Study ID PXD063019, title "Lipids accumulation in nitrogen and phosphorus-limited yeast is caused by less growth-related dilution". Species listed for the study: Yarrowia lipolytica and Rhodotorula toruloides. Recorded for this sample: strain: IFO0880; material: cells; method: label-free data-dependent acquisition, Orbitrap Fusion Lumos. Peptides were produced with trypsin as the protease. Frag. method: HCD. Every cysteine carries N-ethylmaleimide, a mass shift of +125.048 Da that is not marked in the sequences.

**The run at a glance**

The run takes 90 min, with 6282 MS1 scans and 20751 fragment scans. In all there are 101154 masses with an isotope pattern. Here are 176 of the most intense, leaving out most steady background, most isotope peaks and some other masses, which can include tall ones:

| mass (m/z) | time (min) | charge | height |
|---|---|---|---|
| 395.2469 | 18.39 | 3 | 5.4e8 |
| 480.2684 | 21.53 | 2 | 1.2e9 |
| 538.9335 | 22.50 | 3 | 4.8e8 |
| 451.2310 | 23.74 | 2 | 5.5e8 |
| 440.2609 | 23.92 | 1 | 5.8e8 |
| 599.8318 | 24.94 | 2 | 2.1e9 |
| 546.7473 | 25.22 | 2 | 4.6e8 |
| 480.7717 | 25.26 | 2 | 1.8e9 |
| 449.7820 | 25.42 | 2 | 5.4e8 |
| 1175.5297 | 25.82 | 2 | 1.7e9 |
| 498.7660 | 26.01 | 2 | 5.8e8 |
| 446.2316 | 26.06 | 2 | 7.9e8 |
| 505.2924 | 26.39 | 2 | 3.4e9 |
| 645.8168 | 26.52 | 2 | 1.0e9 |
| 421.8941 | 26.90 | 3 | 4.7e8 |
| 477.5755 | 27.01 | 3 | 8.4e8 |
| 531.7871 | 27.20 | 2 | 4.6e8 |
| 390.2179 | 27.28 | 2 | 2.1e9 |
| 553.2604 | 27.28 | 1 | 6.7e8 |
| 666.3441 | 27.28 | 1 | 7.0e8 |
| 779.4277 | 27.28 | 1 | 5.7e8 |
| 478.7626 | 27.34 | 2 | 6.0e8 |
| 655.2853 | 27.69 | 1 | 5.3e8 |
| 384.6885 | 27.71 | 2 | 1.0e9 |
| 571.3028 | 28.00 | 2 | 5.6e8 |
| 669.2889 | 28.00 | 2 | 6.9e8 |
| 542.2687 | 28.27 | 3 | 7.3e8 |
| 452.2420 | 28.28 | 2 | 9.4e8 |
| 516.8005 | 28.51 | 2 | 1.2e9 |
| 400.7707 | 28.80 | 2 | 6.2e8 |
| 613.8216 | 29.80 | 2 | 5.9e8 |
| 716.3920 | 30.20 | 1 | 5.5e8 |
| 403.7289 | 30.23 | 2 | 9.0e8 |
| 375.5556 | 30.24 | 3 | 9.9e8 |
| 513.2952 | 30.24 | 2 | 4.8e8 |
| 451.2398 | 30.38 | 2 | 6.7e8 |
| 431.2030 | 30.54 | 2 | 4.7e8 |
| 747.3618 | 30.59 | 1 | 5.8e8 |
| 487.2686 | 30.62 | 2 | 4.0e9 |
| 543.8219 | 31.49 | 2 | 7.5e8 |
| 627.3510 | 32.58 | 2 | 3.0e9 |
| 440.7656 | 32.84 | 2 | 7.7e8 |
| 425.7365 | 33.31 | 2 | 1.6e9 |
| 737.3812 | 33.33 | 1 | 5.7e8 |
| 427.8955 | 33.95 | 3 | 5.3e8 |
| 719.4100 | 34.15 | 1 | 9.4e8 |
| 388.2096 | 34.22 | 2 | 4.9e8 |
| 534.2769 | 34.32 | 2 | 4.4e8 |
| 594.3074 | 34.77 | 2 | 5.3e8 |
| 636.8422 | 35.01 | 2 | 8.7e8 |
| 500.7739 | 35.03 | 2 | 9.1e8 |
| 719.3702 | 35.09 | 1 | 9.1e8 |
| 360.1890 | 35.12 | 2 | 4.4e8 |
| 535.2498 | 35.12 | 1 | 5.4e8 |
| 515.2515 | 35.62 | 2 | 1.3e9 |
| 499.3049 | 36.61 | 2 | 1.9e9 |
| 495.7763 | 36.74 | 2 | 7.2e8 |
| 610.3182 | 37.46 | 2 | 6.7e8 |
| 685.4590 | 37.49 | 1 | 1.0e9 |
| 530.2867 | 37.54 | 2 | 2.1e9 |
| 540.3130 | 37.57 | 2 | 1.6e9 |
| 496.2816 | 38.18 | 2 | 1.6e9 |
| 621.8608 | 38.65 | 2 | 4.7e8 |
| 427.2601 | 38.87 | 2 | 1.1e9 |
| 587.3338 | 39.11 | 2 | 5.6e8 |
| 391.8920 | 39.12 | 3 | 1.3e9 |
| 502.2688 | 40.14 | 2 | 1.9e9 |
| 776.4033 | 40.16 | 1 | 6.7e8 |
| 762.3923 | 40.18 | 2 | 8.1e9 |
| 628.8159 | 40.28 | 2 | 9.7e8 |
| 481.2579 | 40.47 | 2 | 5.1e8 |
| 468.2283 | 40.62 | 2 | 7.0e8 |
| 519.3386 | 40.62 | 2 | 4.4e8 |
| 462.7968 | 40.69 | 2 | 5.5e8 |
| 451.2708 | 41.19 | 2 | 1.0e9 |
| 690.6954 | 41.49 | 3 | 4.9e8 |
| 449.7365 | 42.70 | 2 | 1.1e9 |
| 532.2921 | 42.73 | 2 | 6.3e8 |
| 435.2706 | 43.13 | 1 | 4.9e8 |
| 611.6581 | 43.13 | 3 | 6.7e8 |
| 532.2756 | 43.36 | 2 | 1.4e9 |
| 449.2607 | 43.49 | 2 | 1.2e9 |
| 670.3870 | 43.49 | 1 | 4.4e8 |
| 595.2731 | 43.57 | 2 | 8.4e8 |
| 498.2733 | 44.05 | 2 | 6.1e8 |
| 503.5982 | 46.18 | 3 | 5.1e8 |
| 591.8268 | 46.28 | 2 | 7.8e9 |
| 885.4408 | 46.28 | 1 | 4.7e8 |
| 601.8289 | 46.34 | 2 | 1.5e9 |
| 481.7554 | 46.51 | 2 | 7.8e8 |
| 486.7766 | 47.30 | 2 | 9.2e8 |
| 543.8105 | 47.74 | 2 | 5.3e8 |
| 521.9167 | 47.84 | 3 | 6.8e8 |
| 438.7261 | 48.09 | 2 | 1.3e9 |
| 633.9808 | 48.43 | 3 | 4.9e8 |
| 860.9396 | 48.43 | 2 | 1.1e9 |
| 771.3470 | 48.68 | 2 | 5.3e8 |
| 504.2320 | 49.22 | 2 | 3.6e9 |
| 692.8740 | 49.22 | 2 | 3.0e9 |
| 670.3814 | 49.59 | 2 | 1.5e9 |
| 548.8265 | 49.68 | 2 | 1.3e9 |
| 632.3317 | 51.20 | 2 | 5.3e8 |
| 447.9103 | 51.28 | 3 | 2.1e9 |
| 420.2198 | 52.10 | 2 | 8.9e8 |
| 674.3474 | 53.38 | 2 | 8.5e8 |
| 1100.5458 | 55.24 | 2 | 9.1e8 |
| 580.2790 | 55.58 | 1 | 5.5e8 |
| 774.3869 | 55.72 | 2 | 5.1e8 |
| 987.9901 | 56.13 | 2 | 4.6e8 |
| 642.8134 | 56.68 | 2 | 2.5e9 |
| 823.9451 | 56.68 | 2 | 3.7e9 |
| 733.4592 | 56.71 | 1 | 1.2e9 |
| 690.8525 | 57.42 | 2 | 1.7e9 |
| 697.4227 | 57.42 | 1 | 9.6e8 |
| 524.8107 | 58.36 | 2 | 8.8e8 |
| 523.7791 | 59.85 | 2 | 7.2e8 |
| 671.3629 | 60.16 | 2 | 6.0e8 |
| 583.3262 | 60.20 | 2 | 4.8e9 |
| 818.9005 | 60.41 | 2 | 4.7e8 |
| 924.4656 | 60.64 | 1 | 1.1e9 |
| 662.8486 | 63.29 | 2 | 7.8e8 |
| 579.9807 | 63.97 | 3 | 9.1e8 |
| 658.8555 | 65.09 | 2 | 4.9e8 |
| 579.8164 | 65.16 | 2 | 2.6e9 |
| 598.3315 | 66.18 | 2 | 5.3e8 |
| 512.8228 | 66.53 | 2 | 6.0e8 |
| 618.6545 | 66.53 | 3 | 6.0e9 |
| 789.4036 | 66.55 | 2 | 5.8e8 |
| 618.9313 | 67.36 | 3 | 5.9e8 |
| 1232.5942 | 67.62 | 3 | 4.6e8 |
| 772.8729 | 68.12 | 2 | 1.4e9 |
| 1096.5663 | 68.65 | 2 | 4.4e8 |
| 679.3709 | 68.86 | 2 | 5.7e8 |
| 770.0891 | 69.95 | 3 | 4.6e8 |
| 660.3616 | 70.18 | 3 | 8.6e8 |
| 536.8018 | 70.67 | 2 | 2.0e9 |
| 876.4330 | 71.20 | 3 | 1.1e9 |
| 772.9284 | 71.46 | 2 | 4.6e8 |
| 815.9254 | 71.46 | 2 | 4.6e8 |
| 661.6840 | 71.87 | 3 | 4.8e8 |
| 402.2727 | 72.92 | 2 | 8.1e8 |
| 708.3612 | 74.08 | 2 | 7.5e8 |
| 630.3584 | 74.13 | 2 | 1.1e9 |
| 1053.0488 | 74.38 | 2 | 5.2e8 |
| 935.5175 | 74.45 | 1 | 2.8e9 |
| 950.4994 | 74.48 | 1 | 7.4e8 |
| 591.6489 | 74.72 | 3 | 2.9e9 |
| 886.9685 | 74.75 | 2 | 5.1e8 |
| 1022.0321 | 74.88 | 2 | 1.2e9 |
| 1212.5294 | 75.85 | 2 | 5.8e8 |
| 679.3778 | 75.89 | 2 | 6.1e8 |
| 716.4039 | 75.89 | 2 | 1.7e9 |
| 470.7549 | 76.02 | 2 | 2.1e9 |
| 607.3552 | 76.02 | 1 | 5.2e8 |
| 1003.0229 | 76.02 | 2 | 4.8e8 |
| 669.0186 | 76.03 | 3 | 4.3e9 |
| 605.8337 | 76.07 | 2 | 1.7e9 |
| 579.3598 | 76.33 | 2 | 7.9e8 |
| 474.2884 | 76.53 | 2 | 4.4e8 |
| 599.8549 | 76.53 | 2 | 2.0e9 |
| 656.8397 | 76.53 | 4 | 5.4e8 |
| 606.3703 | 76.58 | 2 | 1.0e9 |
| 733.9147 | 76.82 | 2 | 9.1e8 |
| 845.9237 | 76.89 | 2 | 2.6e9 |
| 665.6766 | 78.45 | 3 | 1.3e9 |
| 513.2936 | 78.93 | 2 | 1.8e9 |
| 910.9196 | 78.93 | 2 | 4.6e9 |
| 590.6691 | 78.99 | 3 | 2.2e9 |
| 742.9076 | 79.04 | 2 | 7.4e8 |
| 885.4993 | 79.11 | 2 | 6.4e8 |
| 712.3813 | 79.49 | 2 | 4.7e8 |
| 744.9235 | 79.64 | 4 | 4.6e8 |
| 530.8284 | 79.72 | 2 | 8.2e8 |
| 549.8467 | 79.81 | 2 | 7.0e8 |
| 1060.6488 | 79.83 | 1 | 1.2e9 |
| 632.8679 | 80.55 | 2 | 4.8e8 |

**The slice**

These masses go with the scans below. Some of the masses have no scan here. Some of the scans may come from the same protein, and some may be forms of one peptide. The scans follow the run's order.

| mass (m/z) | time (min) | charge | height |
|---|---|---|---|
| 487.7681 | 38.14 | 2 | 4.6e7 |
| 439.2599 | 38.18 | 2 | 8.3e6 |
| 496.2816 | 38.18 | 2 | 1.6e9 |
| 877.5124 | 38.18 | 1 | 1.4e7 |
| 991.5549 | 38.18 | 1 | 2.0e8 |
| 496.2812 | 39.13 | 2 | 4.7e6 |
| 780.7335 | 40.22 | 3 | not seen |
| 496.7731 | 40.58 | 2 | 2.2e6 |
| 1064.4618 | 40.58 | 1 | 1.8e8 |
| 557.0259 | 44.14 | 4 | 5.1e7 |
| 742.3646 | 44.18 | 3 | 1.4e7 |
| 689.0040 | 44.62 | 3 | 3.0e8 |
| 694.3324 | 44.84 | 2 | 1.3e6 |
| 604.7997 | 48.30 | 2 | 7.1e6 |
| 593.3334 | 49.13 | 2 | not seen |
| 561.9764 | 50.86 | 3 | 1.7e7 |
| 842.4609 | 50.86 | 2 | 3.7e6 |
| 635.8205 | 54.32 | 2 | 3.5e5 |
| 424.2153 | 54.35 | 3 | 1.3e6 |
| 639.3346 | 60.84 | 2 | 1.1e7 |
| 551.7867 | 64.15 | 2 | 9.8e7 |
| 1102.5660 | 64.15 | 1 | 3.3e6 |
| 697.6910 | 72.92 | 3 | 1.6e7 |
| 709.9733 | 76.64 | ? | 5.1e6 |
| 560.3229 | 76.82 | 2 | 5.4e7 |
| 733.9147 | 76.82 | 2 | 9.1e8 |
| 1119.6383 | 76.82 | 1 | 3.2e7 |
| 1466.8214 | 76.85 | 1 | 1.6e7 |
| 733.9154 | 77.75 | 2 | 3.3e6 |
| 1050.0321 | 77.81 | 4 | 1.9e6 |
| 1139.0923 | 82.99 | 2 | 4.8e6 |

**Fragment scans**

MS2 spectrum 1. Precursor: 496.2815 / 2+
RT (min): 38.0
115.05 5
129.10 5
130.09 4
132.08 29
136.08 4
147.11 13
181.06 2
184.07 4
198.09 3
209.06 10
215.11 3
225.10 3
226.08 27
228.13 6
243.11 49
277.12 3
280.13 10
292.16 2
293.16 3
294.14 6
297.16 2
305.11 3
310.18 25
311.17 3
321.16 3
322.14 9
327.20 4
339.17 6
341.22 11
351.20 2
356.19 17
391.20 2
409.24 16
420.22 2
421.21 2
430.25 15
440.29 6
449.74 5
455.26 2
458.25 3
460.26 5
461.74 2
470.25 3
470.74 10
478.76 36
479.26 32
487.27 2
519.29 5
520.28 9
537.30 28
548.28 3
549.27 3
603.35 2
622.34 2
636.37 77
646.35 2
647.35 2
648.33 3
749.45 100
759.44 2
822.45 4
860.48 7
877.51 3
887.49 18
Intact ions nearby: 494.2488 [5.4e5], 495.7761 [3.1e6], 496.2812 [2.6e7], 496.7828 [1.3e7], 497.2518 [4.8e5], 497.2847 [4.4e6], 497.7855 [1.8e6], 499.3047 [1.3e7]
Ion assignments: 147.11 is y1 +K; 310.18 is y2 +Y; 409.24 is y3 +V; 537.30 is y4 +Q; 636.37 is y5 +V; 749.45 is y6 +L; 877.51 is y7 +Q; 243.11 is b2 +NQ; 356.19 is b3 +L; 455.26 is b4 +V; 129.10 is y1-H2O; 130.09 is y1-NH3; 292.16 is y2-H2O; 519.29 is y4-H2O; 520.28 is y4-NH3; 860.48 is y7-NH3; 225.10 is b2-H2O; 226.08 is b2-NH3; 339.17 is b3-NH3; 215.11 is a2; 487.27 is prec-H2O(2+); 228.13 is int(VQ); 327.20 is int(VQV); 341.22 is int(QLV); 391.20 is int(QVY); 440.29 is int(LVQV); 136.08 is immonium Y
Candidate sequences:
* NQLVQVYK (0.99)

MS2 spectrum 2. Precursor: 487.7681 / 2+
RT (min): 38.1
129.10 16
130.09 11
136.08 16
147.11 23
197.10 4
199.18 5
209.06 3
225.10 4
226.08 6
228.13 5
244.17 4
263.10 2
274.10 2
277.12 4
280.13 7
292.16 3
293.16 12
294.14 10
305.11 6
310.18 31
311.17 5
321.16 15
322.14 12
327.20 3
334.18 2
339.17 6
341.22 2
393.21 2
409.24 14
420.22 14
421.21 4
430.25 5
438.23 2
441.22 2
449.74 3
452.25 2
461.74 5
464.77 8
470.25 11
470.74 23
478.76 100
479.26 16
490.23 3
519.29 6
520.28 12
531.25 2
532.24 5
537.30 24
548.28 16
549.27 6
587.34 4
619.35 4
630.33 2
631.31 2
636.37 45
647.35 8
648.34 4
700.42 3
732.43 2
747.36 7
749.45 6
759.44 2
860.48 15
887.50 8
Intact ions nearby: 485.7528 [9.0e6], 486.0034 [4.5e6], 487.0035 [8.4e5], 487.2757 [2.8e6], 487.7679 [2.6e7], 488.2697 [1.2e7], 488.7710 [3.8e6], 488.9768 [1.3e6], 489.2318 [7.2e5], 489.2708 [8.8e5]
Compared with scan 1, this peptide measures about 17.03 Da lighter. Shared peaks include scan 1's y1, y2, y3, y4, y5 and y6. Moved by the same mass: that scan's b2 to 226.08, b3 to 339.17, b4 to 438.23.
Ion assignments: 147.11 is y1 +K; 310.18 is y2 +Y; 409.24 is y3 +V; 537.30 is y4 +Q; 636.37 is y5 +V; 749.45 is y6 +L; 226.08 is b2 +N[Ammonia-loss]Q; 339.17 is b3 +L; 438.23 is b4 +V; 129.10 is y1-H2O; 130.09 is y1-NH3; 292.16 is y2-H2O; 519.29 is y4-H2O; 520.28 is y4-NH3; 619.35 is y5-NH3; 732.43 is y6-NH3; 860.48 is y7-NH3; 209.06 is b2-NH3; 321.16 is b3-H2O; 322.14 is b3-NH3; 420.22 is b4-H2O; 421.21 is b4-NH3; 548.28 is b5-H2O; 549.27 is b5-NH3; 647.35 is b6-H2O; 648.34 is b6-NH3; 311.17 is a3; 478.76 is prec-H2O(2+); 479.26 is prec-NH3(2+); 228.13 is int(VQ); 327.20 is int(VQV); 341.22 is int(QLV); 136.08 is immonium Y
Candidate sequences:
* N[Ammonia-loss]QLVQVYK (0.60)
* NQ[Ammonia-loss]LVQVYK (0.15)

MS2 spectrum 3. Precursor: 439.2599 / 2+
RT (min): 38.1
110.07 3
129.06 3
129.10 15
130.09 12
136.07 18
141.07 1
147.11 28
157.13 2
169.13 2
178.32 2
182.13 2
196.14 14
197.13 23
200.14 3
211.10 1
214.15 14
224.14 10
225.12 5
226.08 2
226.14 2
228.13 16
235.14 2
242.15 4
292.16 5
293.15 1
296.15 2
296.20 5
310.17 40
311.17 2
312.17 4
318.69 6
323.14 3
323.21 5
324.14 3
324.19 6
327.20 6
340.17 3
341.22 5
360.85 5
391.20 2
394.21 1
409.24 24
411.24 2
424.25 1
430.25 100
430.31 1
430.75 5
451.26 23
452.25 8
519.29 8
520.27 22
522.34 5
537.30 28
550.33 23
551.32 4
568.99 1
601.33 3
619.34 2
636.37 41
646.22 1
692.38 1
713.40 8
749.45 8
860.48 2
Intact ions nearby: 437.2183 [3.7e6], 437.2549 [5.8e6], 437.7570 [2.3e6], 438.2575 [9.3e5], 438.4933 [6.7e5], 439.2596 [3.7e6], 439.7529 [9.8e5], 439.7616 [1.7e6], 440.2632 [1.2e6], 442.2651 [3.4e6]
Relative to scan 1, this peptide measures about 114.04 Da lighter. The two peak together, so the shorter may have broken off the longer in the ion source. The peaks in common include scan 1's y1, y2, y3, y4, y5 and y6. Shifted by that mass: scan 1's b3 to 242.15 (b2 here), b4 to 341.22 (b3 here).
Ion assignments: 147.11 is y1 +K; 310.17 is y2 +Y; 409.24 is y3 +V; 537.30 is y4 +Q; 636.37 is y5 +V; 318.69 is y5(2+); 749.45 is y6 +L; 242.15 is b2 +QL; 341.22 is b3 +V; 129.10 is y1-H2O; 130.09 is y1-NH3; 292.16 is y2-H2O; 519.29 is y4-H2O; 520.27 is y4-NH3; 619.34 is y5-NH3; 224.14 is b2-H2O; 225.12 is b2-NH3; 323.21 is b3-H2O; 324.19 is b3-NH3; 451.26 is b4-H2O; 452.25 is b4-NH3; 550.33 is b5-H2O; 551.32 is b5-NH3; 713.40 is b6-H2O; 214.15 is a2; 430.25 is prec-H2O(2+); 430.75 is prec-NH3(2+); 200.14 is int(VQ-CO); 228.13 is int(VQ); 327.20 is int(VQV); 391.20 is int(QVY); 136.07 is immonium Y
Candidate sequences:
* QLVQVYK (0.99)

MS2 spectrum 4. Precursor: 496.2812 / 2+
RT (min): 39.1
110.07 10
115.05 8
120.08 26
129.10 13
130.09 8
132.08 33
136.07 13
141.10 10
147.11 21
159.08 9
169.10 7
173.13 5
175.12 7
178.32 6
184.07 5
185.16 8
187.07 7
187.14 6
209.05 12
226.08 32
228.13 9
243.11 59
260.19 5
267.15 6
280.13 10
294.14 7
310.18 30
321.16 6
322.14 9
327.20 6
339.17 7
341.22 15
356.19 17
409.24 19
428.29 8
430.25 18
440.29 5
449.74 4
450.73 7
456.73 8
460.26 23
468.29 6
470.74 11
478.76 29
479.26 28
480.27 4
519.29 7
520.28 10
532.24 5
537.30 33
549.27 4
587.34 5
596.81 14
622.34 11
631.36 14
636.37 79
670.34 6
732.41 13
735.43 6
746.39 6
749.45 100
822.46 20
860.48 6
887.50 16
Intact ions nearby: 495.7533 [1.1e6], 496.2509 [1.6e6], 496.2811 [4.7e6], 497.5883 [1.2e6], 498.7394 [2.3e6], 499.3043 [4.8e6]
The same precursor as scan 1. The peaks in common include scan 1's b2, b3, y1, y2, y3, y4, y5 and y6.
Ion assignments: 147.11 is y1 +K; 310.18 is y2 +Y; 409.24 is y3 +V; 537.30 is y4 +Q; 636.37 is y5 +V; 749.45 is y6 +L; 243.11 is b2 +NQ; 356.19 is b3 +L; 129.10 is y1-H2O; 130.09 is y1-NH3; 519.29 is y4-H2O; 520.28 is y4-NH3; 226.08 is b2-NH3; 339.17 is b3-NH3; 228.13 is int(VQ); 327.20 is int(VQV); 341.22 is int(QLV); 440.29 is int(LVQV); 136.07 is immonium Y
Candidate sequences:
* NQLVQVYK (0.99)

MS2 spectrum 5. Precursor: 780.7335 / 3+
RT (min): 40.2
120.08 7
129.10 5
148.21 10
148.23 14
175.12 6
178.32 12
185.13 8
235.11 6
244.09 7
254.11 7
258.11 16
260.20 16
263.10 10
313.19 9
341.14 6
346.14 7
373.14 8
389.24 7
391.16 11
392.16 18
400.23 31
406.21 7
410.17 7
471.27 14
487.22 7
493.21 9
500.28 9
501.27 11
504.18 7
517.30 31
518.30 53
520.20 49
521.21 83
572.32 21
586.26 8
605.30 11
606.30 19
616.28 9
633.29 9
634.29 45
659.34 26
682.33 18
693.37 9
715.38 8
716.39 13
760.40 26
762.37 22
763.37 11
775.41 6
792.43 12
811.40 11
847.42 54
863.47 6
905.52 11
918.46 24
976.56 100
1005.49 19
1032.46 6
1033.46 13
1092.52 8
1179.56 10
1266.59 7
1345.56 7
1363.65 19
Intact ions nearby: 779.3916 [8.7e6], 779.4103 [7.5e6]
Ion assignments: 175.12 is y1 +R; 400.23 is y3 +PQ; 471.27 is y4 +A; 572.32 is y5 +T; 659.34 is y6 +S; 760.40 is y7 +T; 847.42 is y8 +S; 918.46 is y9 +A; 1005.49 is y10 +S; 1092.52 is y11 +S; 1179.56 is y12 +S; 1266.59 is y13 +S; 1363.65 is y14 +P; 682.33 is y14(2+); 185.13 is b2 +LA; 313.19 is b3 +Q; 792.43 is b7; 905.52 is b8 +L; 976.56 is b9 +A; 775.41 is b7-NH3
Candidate sequences:
* LAQLTQHLAPSSSSASTSTAPQR at M+1 (0.99)

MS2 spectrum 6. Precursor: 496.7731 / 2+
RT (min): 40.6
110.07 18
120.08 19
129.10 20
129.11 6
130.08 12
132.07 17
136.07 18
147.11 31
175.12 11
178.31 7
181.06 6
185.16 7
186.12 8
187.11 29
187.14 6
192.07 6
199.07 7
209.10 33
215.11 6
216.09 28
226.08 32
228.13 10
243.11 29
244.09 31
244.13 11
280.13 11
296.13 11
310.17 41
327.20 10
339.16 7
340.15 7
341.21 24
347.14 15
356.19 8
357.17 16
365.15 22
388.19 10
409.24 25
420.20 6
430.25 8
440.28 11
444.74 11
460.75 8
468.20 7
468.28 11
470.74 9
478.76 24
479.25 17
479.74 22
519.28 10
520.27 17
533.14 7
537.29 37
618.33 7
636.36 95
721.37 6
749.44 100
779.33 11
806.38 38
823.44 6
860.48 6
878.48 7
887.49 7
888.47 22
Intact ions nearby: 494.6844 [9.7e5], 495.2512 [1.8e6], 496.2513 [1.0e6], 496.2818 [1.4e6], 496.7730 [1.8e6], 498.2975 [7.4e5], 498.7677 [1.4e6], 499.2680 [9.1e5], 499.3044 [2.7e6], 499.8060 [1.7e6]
Ion assignments: 147.11 is y1 +K; 310.17 is y2 +Y; 409.24 is y3 +V; 537.29 is y4 +Q; 636.36 is y5 +V; 749.44 is y6 +L; 244.09 is b2 +N[Deamidated]Q; 357.17 is b3 +L; 129.10 is y1-H2O; 130.08 is y1-NH3; 520.27 is y4-NH3; 860.48 is y7-NH3; 226.08 is b2-H2O; 339.16 is b3-H2O; 340.15 is b3-NH3; 216.09 is a2; 228.13 is int(VQ); 327.20 is int(VQV); 341.21 is int(QLV); 440.28 is int(LVQV); 136.07 is immonium Y
Candidate sequences:
* N[Deamidated]QLVQVYK (0.50)
* NQ[Deamidated]LVQVYK (0.50)

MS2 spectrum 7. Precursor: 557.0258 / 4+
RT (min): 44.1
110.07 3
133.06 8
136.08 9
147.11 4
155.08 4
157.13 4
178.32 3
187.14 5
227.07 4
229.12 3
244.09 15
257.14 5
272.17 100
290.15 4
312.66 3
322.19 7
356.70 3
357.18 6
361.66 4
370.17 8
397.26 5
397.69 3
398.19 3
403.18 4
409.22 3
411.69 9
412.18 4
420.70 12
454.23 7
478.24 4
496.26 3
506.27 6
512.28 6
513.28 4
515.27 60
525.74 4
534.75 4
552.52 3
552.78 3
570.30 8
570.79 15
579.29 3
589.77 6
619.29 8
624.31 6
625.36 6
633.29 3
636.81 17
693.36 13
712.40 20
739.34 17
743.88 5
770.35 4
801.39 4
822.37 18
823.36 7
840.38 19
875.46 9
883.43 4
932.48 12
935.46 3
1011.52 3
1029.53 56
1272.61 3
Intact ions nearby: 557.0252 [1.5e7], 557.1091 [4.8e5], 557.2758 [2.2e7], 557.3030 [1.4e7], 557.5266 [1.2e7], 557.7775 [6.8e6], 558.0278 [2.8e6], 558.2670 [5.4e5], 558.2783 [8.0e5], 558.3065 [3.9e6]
Ion assignments: 147.11 is y1 +K; 397.26 is y3 +HI; 512.28 is y4 +D; 625.36 is y5 +L; 712.40 is y6 +S; 356.70 is y6(2+); 875.46 is y7 +Y; 932.48 is y8 +G; 1029.53 is y9 +P; 515.27 is y9(2+); 1272.61 is y11 +DQ; 636.81 is y11(2+); 693.36 is y12(2+) +I; 743.88 is y13(2+) +T; 801.39 is y14(2+) +D; 322.19 is b3 +AIH; 409.22 is b4 +S; 496.26 is b5 +S; 624.31 is b6 +Q; 312.66 is b6(2+); 739.34 is b7 +D; 370.17 is b7(2+); 840.38 is b8 +T; 420.70 is b8(2+); 534.75 is b10(2+) +ID; 1011.52 is y9-H2O; 506.27 is y9-H2O(2+); 570.30 is y10-H2O(2+); 570.79 is y10-NH3(2+); 478.24 is b5-H2O; 361.66 is b7-NH3(2+); 822.37 is b8-H2O; 823.36 is b8-NH3; 411.69 is b8-H2O(2+); 412.18 is b8-NH3(2+); 935.46 is b9-H2O; 525.74 is b10-H2O(2+); 589.77 is b11-H2O(2+); 157.13 is a2; 552.52 is prec-H2O(4+); 155.08 is int(PG); 229.12 is int(ID); 244.09 is int(QD); 357.18 is int(IDQ); 633.29 is int(PGYSLD); 110.07 is immonium H; 136.08 is immonium Y; 552.78 is prec-H2O(4+)+i
Candidate sequences:
* AIHSSQDTIDQPGYSLDHIK (0.99)

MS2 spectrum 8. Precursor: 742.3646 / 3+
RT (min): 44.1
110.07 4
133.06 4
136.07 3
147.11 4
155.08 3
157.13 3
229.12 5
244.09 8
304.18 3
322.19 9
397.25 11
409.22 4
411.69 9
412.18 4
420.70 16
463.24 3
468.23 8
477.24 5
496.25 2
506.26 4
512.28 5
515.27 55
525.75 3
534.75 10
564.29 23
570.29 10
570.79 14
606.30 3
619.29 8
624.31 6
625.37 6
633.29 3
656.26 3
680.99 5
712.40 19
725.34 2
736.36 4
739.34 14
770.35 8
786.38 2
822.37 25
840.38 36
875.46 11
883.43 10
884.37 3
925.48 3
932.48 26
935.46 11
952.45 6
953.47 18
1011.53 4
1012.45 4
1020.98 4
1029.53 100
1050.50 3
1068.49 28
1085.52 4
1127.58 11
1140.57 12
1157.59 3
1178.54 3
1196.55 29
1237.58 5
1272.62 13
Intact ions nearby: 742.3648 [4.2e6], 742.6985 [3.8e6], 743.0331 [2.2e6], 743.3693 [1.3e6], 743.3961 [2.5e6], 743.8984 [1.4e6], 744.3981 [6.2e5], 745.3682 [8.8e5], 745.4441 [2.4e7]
The same neutral mass as scan 7, in a different charge state and at about the same time. The peaks in common include scan 7's y4, y5, y6, y7, y8, y9, y9(2+) and y11.
Ion assignments: 147.11 is y1 +K; 397.25 is y3 +HI; 512.28 is y4 +D; 625.37 is y5 +L; 712.40 is y6 +S; 875.46 is y7 +Y; 932.48 is y8 +G; 1029.53 is y9 +P; 515.27 is y9(2+); 1157.59 is y10 +Q; 1272.62 is y11 +D; 952.45 is y17(2+); 1020.98 is y18(2+) +H; 680.99 is y18(3+); 322.19 is b3 +AIH; 409.22 is b4 +S; 496.25 is b5 +S; 624.31 is b6 +Q; 739.34 is b7 +D; 840.38 is b8 +T; 420.70 is b8(2+); 953.47 is b9 +I; 477.24 is b9(2+); 1068.49 is b10 +D; 534.75 is b10(2+); 1196.55 is b11 +Q; 1011.53 is y9-H2O; 506.26 is y9-H2O(2+); 1140.57 is y10-NH3; 570.29 is y10-H2O(2+); 570.79 is y10-NH3(2+); 304.18 is b3-H2O; 606.30 is b6-H2O; 822.37 is b8-H2O; 411.69 is b8-H2O(2+); 412.18 is b8-NH3(2+); 935.46 is b9-H2O; 468.23 is b9-H2O(2+); 525.75 is b10-H2O(2+); 1178.54 is b11-H2O; 157.13 is a2; 925.48 is a9; 736.36 is prec-H2O(3+); 155.08 is int(PG); 229.12 is int(ID); 244.09 is int(QD); 633.29 is int(PGYSLD); 110.07 is immonium H; 136.07 is immonium Y
Candidate sequences:
* AIHSSQDTIDQPGYSLDHIK (0.99)

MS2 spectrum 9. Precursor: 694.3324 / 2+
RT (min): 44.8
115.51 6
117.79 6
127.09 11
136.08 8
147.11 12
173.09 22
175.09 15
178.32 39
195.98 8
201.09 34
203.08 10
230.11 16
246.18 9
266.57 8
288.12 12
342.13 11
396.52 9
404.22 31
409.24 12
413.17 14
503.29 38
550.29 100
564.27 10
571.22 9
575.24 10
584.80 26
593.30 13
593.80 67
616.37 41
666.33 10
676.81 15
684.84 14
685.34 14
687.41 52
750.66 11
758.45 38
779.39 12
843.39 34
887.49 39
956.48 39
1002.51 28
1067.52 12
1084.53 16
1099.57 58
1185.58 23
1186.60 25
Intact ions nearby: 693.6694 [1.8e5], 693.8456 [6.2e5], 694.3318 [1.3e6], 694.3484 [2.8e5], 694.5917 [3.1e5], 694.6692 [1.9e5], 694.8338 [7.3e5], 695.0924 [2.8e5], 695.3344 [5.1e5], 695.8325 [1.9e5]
Ion assignments: 147.11 is y1 +K; 246.18 is y2 +V; 409.24 is y3 +Y; 843.39 is y7; 956.48 is y8 +L; 1084.53 is y9 +Q; 1185.58 is y10 +T; 593.30 is y10(2+); 203.08 is b2 +AM; 779.39 is y7-CH4SO; 175.09 is a2; 136.08 is immonium Y
Candidate sequences:
* AMTQLDM[Oxidation]TAYVK (0.99)

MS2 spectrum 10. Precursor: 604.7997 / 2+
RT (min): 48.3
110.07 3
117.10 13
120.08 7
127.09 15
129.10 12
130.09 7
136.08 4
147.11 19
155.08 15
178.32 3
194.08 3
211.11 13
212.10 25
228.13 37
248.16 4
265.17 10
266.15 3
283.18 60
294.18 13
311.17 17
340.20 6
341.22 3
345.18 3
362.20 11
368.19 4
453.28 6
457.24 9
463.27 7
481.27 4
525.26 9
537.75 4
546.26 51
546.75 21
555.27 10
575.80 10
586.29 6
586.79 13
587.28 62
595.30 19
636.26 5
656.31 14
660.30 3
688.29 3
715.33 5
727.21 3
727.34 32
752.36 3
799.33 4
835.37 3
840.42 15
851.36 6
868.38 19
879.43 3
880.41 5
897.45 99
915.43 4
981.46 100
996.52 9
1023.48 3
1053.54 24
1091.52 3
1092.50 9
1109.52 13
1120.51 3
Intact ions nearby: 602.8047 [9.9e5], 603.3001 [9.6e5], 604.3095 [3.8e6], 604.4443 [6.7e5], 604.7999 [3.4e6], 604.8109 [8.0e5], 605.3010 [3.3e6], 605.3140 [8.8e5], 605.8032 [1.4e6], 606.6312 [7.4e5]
Ion assignments: 147.11 is y1 +K; 294.18 is y2 +F; 457.24 is y3 +Y; 586.29 is y4 +E; 715.33 is y5 +E; 868.38 is y6 +H[Oxidation]; 981.46 is y7 +L; 1109.52 is y8 +Q; 555.27 is y8(2+); 228.13 is b2 +VQ; 341.22 is b3 +L; 752.36 is b6 +H[Oxidation]EE; 129.10 is y1-H2O; 130.09 is y1-NH3; 851.36 is y6-NH3; 1091.52 is y8-H2O; 1092.50 is y8-NH3; 546.26 is y8-H2O(2+); 546.75 is y8-NH3(2+); 211.11 is b2-NH3; 110.07 is immonium H; 120.08 is immonium F; 136.08 is immonium Y
Candidate sequences:
* VQLH[Oxidation]EEYFK (0.90)

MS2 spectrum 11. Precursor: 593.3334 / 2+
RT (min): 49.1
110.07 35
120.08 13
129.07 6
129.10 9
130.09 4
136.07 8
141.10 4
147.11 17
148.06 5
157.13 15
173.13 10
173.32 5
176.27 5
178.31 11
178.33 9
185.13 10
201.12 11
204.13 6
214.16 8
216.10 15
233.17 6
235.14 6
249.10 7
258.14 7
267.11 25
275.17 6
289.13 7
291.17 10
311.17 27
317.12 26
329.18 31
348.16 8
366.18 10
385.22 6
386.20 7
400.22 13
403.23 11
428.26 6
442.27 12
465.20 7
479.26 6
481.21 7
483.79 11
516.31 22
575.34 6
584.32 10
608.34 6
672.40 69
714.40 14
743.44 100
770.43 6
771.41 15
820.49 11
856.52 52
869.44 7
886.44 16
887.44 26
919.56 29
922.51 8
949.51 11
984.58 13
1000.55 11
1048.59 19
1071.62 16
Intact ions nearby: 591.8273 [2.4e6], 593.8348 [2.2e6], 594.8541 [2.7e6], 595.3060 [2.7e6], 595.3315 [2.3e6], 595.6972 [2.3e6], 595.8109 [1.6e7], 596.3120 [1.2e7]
Ion assignments: 147.11 is y1 +K; 204.13 is y2 +G; 291.17 is y3 +S; 608.34 is y6 +VFA; 820.49 is y8 +IV; 919.56 is y9 +V; 1048.59 is y10 +E; 267.11 is b2 +HE; 366.18 is b3 +V; 479.26 is b4 +I; 129.10 is y1-H2O; 130.09 is y1-NH3; 249.10 is b2-H2O; 348.16 is b3-H2O; 584.32 is prec-H2O(2+); 216.10 is int(ASG); 110.07 is immonium H; 120.08 is immonium F
Candidate sequences:
* HEVIVVFASGK (0.99)

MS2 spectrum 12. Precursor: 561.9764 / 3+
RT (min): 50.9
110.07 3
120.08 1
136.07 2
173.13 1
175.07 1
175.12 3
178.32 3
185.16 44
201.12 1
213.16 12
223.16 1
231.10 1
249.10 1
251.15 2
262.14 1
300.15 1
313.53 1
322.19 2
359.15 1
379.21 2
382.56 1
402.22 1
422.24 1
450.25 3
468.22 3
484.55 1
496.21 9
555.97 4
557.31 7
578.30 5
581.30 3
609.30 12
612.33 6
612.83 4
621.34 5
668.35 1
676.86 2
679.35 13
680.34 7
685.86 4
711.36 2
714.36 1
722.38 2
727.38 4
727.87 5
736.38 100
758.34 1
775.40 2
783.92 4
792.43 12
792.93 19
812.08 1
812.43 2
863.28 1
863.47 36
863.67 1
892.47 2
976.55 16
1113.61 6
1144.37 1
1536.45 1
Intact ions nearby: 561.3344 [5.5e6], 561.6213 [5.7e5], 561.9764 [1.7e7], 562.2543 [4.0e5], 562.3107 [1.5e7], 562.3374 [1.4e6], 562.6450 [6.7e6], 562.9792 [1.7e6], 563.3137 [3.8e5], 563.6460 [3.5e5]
Ion assignments: 175.12 is y1 +R; 322.19 is y2 +F; 450.25 is y3 +Q; 578.30 is y4 +Q; 679.35 is y5 +T; 792.43 is y6 +L; 863.47 is y7 +A; 976.55 is y8 +I; 1113.61 is y9 +H; 557.31 is y9(2+); 621.34 is y10(2+) +Q; 685.86 is y11(2+) +E; 736.38 is y12(2+) +T; 792.93 is y13(2+) +I; 213.16 is b2 +VI; 775.40 is y6-NH3; 612.33 is y10-H2O(2+); 612.83 is y10-NH3(2+); 676.86 is y11-H2O(2+); 727.38 is y12-H2O(2+); 727.87 is y12-NH3(2+); 783.92 is y13-H2O(2+); 402.22 is b7-H2O(2+); 185.16 is a2; 555.97 is prec-H2O(3+); 223.16 is int(HI-CO); 231.10 is int(TE); 251.15 is int(HI); 359.15 is int(TEQ); 379.21 is int(QHI); 496.21 is int(TEQH); 110.07 is immonium H; 120.08 is immonium F
Candidate sequences:
* VITEQHIALTQQFR (0.99)

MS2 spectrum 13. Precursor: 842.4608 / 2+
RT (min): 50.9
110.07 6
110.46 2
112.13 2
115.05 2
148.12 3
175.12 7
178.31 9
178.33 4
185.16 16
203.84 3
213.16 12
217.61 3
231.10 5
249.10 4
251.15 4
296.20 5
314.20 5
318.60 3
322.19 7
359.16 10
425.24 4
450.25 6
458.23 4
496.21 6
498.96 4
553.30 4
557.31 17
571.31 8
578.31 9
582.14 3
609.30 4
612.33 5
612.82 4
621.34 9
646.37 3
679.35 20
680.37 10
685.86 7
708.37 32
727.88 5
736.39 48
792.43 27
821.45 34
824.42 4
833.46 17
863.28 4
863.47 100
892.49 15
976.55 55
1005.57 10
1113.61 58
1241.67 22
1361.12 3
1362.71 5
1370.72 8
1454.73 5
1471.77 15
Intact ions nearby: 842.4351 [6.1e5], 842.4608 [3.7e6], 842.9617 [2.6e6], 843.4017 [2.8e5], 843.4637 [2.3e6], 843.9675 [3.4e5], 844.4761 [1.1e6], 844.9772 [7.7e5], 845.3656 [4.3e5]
The same neutral mass as scan 12, in a different charge state and at about the same time. Recurring here: that scan's y6, y7, y8, y9, y9(2+), y10(2+), y11(2+) and y12(2+).
Ion assignments: 175.12 is y1 +R; 322.19 is y2 +F; 450.25 is y3 +Q; 578.31 is y4 +Q; 679.35 is y5 +T; 792.43 is y6 +L; 863.47 is y7 +A; 976.55 is y8 +I; 1113.61 is y9 +H; 557.31 is y9(2+); 1241.67 is y10 +Q; 621.34 is y10(2+); 1370.72 is y11 +E; 685.86 is y11(2+); 1471.77 is y12 +T; 736.39 is y12(2+); 213.16 is b2 +VI; 314.20 is b3 +T; 571.31 is b5 +EQ; 708.37 is b6 +H; 821.45 is b7 +I; 892.49 is b8 +A; 1005.57 is b9 +L; 612.33 is y10-H2O(2+); 612.82 is y10-NH3(2+); 1454.73 is y12-NH3; 296.20 is b3-H2O; 425.24 is b4-H2O; 553.30 is b5-H2O; 185.16 is a2; 833.46 is prec-H2O(2+); 231.10 is int(TE); 251.15 is int(HI); 359.16 is int(TEQ); 496.21 is int(TEQH); 110.07 is immonium H
Candidate sequences:
* VITEQHIALTQQFR (0.99)

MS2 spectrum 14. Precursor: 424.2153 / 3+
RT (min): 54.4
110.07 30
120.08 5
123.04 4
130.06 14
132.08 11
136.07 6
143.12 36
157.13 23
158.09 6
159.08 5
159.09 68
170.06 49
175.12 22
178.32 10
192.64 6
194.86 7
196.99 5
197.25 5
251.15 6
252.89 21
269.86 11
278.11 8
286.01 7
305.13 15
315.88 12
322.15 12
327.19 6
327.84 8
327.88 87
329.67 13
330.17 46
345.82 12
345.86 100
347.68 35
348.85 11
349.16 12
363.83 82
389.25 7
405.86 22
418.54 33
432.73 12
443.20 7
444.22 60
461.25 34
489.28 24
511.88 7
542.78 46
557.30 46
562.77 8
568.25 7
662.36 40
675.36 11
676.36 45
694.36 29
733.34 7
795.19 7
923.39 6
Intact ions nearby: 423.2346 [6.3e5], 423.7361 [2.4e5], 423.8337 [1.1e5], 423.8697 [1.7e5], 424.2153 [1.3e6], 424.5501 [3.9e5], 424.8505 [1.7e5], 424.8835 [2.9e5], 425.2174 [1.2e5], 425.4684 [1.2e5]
Ion assignments: 175.12 is y1 +R; 444.22 is y4 +GPD; 557.30 is y5 +L; 694.36 is y6 +H; 347.68 is y6(2+); 432.73 is y8(2+) +GI; 461.25 is y9(2+) +G; 542.78 is y10(2+) +Y; 158.09 is y1-NH3; 322.15 is a2; 418.54 is prec-NH3(3+); 278.11 is int(YGG); 110.07 is immonium H; 136.07 is immonium Y; 159.09 is immonium W
Candidate sequences:
* WYGGIHLGPDR (0.99)

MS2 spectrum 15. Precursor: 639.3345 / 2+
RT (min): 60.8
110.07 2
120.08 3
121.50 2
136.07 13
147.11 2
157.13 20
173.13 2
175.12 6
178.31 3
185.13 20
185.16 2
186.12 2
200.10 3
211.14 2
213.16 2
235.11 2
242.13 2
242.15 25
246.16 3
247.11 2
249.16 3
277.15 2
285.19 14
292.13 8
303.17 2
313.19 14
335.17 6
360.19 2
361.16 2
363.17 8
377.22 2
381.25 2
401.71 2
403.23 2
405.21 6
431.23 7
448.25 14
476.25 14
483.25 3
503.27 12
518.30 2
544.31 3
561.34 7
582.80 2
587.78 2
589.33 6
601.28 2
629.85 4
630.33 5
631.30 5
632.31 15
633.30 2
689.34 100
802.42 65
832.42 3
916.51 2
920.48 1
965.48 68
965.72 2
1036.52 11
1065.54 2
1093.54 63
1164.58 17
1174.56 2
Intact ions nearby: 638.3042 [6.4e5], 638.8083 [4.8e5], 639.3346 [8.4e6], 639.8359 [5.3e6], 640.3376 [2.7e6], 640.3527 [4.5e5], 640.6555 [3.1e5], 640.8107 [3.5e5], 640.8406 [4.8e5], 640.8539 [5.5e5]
Ion assignments: 175.12 is y1 +R; 246.16 is y2 +A; 503.27 is y4 +AW; 632.31 is y5 +E; 689.34 is y6 +G; 802.42 is y7 +L; 401.71 is y7(2+); 965.48 is y8 +Y; 483.25 is y8(2+); 1036.52 is y9 +A; 1093.54 is y10 +G; 1164.58 is y11 +A; 582.80 is y11(2+); 185.13 is b2 +LA; 242.15 is b3 +G; 313.19 is b4 +A; 476.25 is b5 +Y; 589.33 is b6 +L; 157.13 is a2; 285.19 is a4; 448.25 is a5; 561.34 is a6; 630.33 is prec-H2O(2+); 200.10 is int(AGA); 235.11 is int(AY); 249.16 is int(YL-CO); 277.15 is int(YL); 292.13 is int(GAY); 363.17 is int(AGAY); 405.21 is int(GAYL); 136.07 is immonium Y
Candidate sequences:
* LAGAYLGEAWAR (0.99)

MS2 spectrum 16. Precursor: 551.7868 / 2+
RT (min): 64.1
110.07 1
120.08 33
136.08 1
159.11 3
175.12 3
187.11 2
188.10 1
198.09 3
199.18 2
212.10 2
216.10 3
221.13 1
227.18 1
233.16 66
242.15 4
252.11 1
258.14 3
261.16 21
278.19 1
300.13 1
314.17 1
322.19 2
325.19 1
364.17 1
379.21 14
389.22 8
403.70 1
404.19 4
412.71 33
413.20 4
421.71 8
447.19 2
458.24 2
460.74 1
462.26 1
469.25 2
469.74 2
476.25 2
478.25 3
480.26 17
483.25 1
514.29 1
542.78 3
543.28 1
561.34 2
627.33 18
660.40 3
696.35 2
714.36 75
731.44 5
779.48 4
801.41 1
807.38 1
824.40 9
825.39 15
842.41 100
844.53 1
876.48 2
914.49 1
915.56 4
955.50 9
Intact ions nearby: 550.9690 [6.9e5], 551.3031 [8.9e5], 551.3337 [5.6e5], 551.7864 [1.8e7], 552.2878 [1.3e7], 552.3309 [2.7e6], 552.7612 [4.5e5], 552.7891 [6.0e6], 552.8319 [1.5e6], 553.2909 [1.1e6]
Ion assignments: 175.12 is y1 +R; 322.19 is y2 +F; 379.21 is y3 +G; 480.26 is y4 +T; 627.33 is y5 +F; 314.17 is y5(2+); 714.36 is y6 +S; 842.41 is y7 +Q; 421.71 is y7(2+); 955.50 is y8 +L; 478.25 is y8(2+); 261.16 is b2 +FL; 389.22 is b3 +Q; 476.25 is b4 +S; 696.35 is y6-H2O; 824.40 is y7-H2O; 825.39 is y7-NH3; 412.71 is y7-H2O(2+); 413.20 is y7-NH3(2+); 469.25 is y8-H2O(2+); 469.74 is y8-NH3(2+); 458.24 is b4-H2O; 233.16 is a2; 542.78 is prec-H2O(2+); 543.28 is prec-NH3(2+); 188.10 is int(QS-CO); 198.09 is int(QS-H2O); 216.10 is int(QS); 242.15 is int(LQ); 120.08 is immonium F
Candidate sequences:
* FLQSFTGFR (0.99)

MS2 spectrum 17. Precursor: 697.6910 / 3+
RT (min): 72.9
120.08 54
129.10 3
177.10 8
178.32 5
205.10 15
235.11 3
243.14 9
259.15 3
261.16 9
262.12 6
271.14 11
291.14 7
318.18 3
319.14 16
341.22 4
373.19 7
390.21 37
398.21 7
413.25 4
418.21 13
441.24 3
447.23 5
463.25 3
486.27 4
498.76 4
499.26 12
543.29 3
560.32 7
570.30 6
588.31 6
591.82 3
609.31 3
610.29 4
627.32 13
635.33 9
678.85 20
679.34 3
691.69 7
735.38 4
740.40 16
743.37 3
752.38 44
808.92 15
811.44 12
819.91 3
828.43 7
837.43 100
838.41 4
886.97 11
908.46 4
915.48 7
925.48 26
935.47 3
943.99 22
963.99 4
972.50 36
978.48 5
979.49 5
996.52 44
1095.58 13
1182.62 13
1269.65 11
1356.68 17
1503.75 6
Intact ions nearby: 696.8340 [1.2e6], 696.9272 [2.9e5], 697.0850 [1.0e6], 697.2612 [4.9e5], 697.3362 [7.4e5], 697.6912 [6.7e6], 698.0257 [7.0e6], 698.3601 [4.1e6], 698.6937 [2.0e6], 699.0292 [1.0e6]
Ion assignments: 261.16 is y2 +NK; 398.21 is y3 +H; 499.26 is y4 +T; 627.32 is y5 +Q; 740.40 is y6 +L; 811.44 is y7 +A; 925.48 is y8 +N; 463.25 is y8(2+); 996.52 is y9 +A; 498.76 is y9(2+); 1095.58 is y10 +V; 1182.62 is y11 +S; 591.82 is y11(2+); 1269.65 is y12 +S; 635.33 is y12(2+); 1356.68 is y13 +S; 678.85 is y13(2+); 1503.75 is y14 +F; 752.38 is y14(2+); 808.92 is y15(2+) +L; 837.43 is y16(2+) +G; 886.97 is y17(2+) +V; 915.48 is y18(2+) +G; 943.99 is y19(2+) +G; 972.50 is y20(2+) +G; 205.10 is b2 +FG; 262.12 is b3 +G; 319.14 is b4 +G; 418.21 is b5 +V; 588.31 is b7 +GL; 735.38 is b8 +F; 129.10 is y1-H2O; 243.14 is y2-H2O; 609.31 is y5-H2O; 610.29 is y5-NH3; 908.46 is y8-NH3; 979.49 is y9-NH3; 743.37 is y14-H2O(2+); 828.43 is y16-H2O(2+); 935.47 is y19-NH3(2+); 570.30 is b7-H2O; 177.10 is a2; 291.14 is a4; 390.21 is a5; 560.32 is a7; 691.69 is prec-H2O(3+); 235.11 is int(FS); 271.14 is int(GGGV); 318.18 is int(GLF); 120.08 is immonium F
Candidate sequences:
* FGGGVGLFSSSVANALQTHNK (0.99)

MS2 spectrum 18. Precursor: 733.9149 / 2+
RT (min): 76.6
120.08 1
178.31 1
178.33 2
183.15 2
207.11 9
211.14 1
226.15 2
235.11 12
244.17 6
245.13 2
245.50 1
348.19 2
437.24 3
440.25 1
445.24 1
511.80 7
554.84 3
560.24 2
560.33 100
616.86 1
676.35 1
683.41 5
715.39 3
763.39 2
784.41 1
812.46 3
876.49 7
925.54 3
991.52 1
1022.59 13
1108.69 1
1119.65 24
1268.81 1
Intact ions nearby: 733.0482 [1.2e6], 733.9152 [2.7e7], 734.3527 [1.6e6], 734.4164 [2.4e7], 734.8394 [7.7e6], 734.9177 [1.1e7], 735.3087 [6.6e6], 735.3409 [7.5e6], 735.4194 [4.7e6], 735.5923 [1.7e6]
Ion assignments: 244.17 is y2 +PK; 683.41 is y6; 812.46 is y7 +E; 925.54 is y8 +L; 1022.59 is y9 +P; 511.80 is y9(2+); 1119.65 is y10 +P; 560.33 is y10(2+); 616.86 is y11(2+) +L; 235.11 is b2 +SF; 348.19 is b3 +L; 445.24 is b4 +P; 226.15 is y2-H2O; 207.11 is a2; 183.15 is int(LP-CO); 211.14 is int(LP); 437.24 is int(PPLE); 440.25 is int(PTQL); 120.08 is immonium F
Candidate sequences:
* SFLPPLEPTQLPK (0.99)

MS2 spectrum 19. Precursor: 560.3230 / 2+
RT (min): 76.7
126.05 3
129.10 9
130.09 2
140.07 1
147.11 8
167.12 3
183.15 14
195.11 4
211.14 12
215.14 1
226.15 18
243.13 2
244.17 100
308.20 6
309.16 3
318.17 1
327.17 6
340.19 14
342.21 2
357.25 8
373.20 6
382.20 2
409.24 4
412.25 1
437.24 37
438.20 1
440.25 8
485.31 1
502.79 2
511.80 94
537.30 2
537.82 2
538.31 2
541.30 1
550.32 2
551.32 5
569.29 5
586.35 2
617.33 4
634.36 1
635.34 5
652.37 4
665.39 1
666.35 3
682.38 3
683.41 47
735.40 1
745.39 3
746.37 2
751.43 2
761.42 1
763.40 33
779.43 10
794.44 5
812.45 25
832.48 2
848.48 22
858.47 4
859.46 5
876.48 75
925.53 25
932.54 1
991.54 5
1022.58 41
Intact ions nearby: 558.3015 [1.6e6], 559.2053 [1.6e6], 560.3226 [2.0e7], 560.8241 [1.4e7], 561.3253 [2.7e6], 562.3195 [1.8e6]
Relative to scan 18, this peptide measures about 347.18 Da lighter. The two peak together, so the shorter may have broken off the longer in the ion source. Recurring here: scan 18's y2, y6, y7, y8, y9 and y9(2+).
Ion assignments: 147.11 is y1 +K; 244.17 is y2 +P; 357.25 is y3 +L; 485.31 is y4 +Q; 586.35 is y5 +T; 683.41 is y6 +P; 342.21 is y6(2+); 812.45 is y7 +E; 925.53 is y8 +L; 1022.58 is y9 +P; 511.80 is y9(2+); 195.11 is b2 +PP; 308.20 is b3 +L; 437.24 is b4 +E; 635.34 is b6 +PT; 763.40 is b7 +Q; 876.48 is b8 +L; 129.10 is y1-H2O; 130.09 is y1-NH3; 226.15 is y2-H2O; 665.39 is y6-H2O; 794.44 is y7-H2O; 502.79 is y9-H2O(2+); 617.33 is b6-H2O; 745.39 is b7-H2O; 746.37 is b7-NH3; 858.47 is b8-H2O; 859.46 is b8-NH3; 167.12 is a2; 409.24 is a4; 735.40 is a7; 848.48 is a8; 551.32 is prec-H2O(2+); 183.15 is int(PL-CO); 211.14 is int(PL); 215.14 is int(LE-CO); 243.13 is int(LE); 327.17 is int(PTQ); 340.19 is int(PLE); 440.25 is int(PTQL); 537.30 is int(PTQLP); 666.35 is int(PLEPTQ)
Candidate sequences:
* PPLEPTQLPK (0.99)

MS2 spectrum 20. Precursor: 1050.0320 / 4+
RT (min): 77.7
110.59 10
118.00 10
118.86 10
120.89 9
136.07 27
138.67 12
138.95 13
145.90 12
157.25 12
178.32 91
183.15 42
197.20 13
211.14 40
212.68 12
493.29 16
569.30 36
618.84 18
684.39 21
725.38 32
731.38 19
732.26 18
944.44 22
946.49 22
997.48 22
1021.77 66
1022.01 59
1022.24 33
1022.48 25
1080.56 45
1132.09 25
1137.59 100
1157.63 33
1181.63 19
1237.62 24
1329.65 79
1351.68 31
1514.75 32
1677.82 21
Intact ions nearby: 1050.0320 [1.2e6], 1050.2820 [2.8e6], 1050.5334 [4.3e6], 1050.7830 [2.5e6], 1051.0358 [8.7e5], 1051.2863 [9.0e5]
Ion assignments: 1080.56 is y10; 1137.59 is y11 +G; 569.30 is y11(2+); 618.84 is y12(2+) +V; 1351.68 is y13 +D; 1514.75 is y14 +Y; 1677.82 is y15 +Y; 1329.65 is y38(3+); 1021.77 is y39(4+) +P; 211.14 is b2 +LP; 684.39 is b13(2+); 946.49 is b18(2+); 1132.09 is b22(2+); 1181.63 is b23(2+) +V; 183.15 is a2; 136.07 is immonium Y; 1022.01 is y39(4+)+i
Candidate sequences:
* LPPGSSTVYRPLVPSPENVNSAVSAYYDVGPASDHELLAK (0.90)

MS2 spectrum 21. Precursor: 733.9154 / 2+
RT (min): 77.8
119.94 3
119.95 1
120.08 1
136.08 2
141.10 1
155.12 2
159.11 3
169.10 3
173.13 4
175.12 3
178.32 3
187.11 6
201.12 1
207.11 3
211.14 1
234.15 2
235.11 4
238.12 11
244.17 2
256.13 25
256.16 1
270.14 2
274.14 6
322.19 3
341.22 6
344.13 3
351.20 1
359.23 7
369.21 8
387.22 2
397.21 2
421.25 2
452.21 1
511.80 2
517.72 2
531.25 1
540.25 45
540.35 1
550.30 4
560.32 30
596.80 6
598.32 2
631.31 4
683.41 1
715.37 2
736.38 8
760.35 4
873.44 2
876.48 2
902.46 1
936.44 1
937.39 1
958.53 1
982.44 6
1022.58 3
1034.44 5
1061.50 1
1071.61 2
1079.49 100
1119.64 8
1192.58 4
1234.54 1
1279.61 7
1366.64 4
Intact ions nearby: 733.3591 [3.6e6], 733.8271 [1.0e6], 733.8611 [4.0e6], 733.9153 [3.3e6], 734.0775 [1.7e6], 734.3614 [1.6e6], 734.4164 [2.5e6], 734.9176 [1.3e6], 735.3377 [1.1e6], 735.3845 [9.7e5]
Same precursor as scan 18. Shared peaks include that scan's b2, y2, y6, y9, y9(2+), y10 and y10(2+).
Ion assignments: 244.17 is y2 +PK; 683.41 is y6; 1022.58 is y9 +PLE; 511.80 is y9(2+); 1119.64 is y10 +P; 560.32 is y10(2+); 235.11 is b2 +SF; 207.11 is a2; 120.08 is immonium F
Candidate sequences:
* SFLPPLEPTQLPK (0.90)

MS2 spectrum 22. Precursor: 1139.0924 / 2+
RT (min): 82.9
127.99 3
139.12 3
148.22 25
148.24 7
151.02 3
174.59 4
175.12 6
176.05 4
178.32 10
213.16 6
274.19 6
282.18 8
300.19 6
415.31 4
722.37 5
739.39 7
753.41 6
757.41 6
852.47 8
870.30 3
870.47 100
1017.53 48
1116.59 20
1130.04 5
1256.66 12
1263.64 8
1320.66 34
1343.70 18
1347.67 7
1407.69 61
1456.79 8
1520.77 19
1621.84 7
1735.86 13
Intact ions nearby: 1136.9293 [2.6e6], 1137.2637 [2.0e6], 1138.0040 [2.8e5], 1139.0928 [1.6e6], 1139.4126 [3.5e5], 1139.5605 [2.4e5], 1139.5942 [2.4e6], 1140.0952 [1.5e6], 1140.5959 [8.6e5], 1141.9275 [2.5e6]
Ion assignments: 175.12 is y1 +R; 274.19 is y2 +V; 870.47 is y7; 1017.53 is y8 +F; 1116.59 is y9 +V; 1263.64 is y10 +M[Oxidation]; 1320.66 is y11 +G; 1407.69 is y12 +S; 1520.77 is y13 +L; 1621.84 is y14 +T; 1735.86 is y15 +N; 213.16 is b2 +LV; 300.19 is b3 +S; 757.41 is b7; 1256.66 is y11-CH4SO; 1343.70 is y12-CH4SO; 282.18 is b3-H2O; 739.39 is b7-H2O; 852.47 is b8-H2O
Candidate sequences:
* LVSLENTLSGM[Oxidation]VFPQEEIVR (0.99)

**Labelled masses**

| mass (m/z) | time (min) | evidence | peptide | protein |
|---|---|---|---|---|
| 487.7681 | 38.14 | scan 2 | N[Ammonia-loss]QLVQVYK (uncertain) | Pyruvate dehydrogenase E1 component subunit alpha (A0A061BKJ2), if the peptide is right |
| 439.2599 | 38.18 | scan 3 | QLVQVYK | Pyruvate dehydrogenase E1 component subunit alpha (A0A061BKJ2) |
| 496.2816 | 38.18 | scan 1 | NQLVQVYK | Pyruvate dehydrogenase E1 component subunit alpha (A0A061BKJ2) |
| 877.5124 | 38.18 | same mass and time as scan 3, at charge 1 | QLVQVYK | Pyruvate dehydrogenase E1 component subunit alpha (A0A061BKJ2) |
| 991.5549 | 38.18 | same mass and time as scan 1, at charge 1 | NQLVQVYK | Pyruvate dehydrogenase E1 component subunit alpha (A0A061BKJ2) |
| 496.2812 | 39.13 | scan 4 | NQLVQVYK | Pyruvate dehydrogenase E1 component subunit alpha (A0A061BKJ2) |
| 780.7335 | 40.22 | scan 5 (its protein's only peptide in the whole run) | LAQLTQHLAPSSSSASTSTAPQR at M+1 | Thioesterase domain-containing protein (A0A2T0A213) (rests on one peptide) |
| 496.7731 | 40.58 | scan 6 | N[Deamidated]QLVQVYK (site uncertain) | Pyruvate dehydrogenase E1 component subunit alpha (A0A061BKJ2) |
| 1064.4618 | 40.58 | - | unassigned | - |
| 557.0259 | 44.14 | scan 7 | AIHSSQDTIDQPGYSLDHIK | Peptide hydrolase (A0A0K3CF20) |
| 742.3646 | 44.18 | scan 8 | AIHSSQDTIDQPGYSLDHIK | Peptide hydrolase (A0A0K3CF20) |
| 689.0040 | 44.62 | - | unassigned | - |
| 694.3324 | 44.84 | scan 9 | AMTQLDM[Oxidation]TAYVK | Peptide hydrolase (A0A0K3CF20) |
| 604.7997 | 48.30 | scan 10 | VQLH[Oxidation]EEYFK | Pyruvate dehydrogenase E1 component subunit alpha (A0A061BKJ2) |
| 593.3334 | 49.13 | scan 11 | HEVIVVFASGK | Ribosomal protein (A0A2T0AAZ1) |
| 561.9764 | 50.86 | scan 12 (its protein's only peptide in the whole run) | VITEQHIALTQQFR | Protein-serine/threonine kinase (A0A061AP87) (rests on one peptide) |
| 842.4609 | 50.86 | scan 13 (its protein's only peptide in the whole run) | VITEQHIALTQQFR | Protein-serine/threonine kinase (A0A061AP87) (rests on one peptide) |
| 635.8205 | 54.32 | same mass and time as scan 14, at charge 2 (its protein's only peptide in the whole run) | WYGGIHLGPDR | BAR domain-containing protein (A0A511KG33) (rests on one peptide) |
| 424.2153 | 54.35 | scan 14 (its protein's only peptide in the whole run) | WYGGIHLGPDR | BAR domain-containing protein (A0A511KG33) (rests on one peptide) |
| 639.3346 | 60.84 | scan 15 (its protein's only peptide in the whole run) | LAGAYLGEAWAR | Fucosyltransferase (A0A0K3CH68) (rests on one peptide) |
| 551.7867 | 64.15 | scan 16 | FLQSFTGFR | Peptide hydrolase (A0A0K3CF20) |
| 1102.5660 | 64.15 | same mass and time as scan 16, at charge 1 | FLQSFTGFR | Peptide hydrolase (A0A0K3CF20) |
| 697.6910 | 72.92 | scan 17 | FGGGVGLFSSSVANALQTHNK | Ribosomal protein (A0A2T0AAZ1) |
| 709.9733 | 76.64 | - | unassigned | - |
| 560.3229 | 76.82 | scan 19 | PPLEPTQLPK | Ribosomal protein (A0A2T0AAZ1) |
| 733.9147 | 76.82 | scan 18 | SFLPPLEPTQLPK | Ribosomal protein (A0A2T0AAZ1) |
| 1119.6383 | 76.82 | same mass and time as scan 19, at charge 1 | PPLEPTQLPK | Ribosomal protein (A0A2T0AAZ1) |
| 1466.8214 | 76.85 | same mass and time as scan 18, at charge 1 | SFLPPLEPTQLPK | Ribosomal protein (A0A2T0AAZ1) |
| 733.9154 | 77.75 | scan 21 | SFLPPLEPTQLPK | Ribosomal protein (A0A2T0AAZ1) |
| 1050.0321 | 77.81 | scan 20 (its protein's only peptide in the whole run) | LPPGSSTVYRPLVPSPENVNSAVSAYYDVGPASDHELLAK | BY PROTMAP: gi|472587970|gb|EMS25466.1| a-pheromone processing metallopeptidase ste23 [Rhodosporidium toruloides NP11] gi|647401526|emb|CDR47827.1| RHTO0S15e02498g1_1 [Rhodosporidium toruloides] (A0A0K3CI54) (rests on one peptide) |
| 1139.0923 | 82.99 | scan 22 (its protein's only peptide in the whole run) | LVSLENTLSGM[Oxidation]VFPQEEIVR | FGENESH: predicted gene_8.424 protein (A0A0K3CIB7) (rests on one peptide) |

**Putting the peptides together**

- Scans 1, 3, 4, 6 and 10: 3 peptides of Pyruvate dehydrogenase E1 component subunit alpha (RHTO0S_18e00540g, A0A061BKJ2). These scans cover residues 44-52 and 68-75 of its 429 residues. Scan 2 may belong here too.
- Scans 7, 8, 9 and 16: 3 peptides of Peptide hydrolase (FGENESH: predicted gene_6.336, A0A0K3CF20). These scans cover residues 154-162, 306-317 and 387-406 of its 783 residues.
- Scans 11, 17, 18, 19 and 21: 4 peptides of Ribosomal protein (AAT19DRAFT_14200, A0A2T0AAZ1). These scans cover residues 20-32, 49-69 and 365-375 of its 533 residues.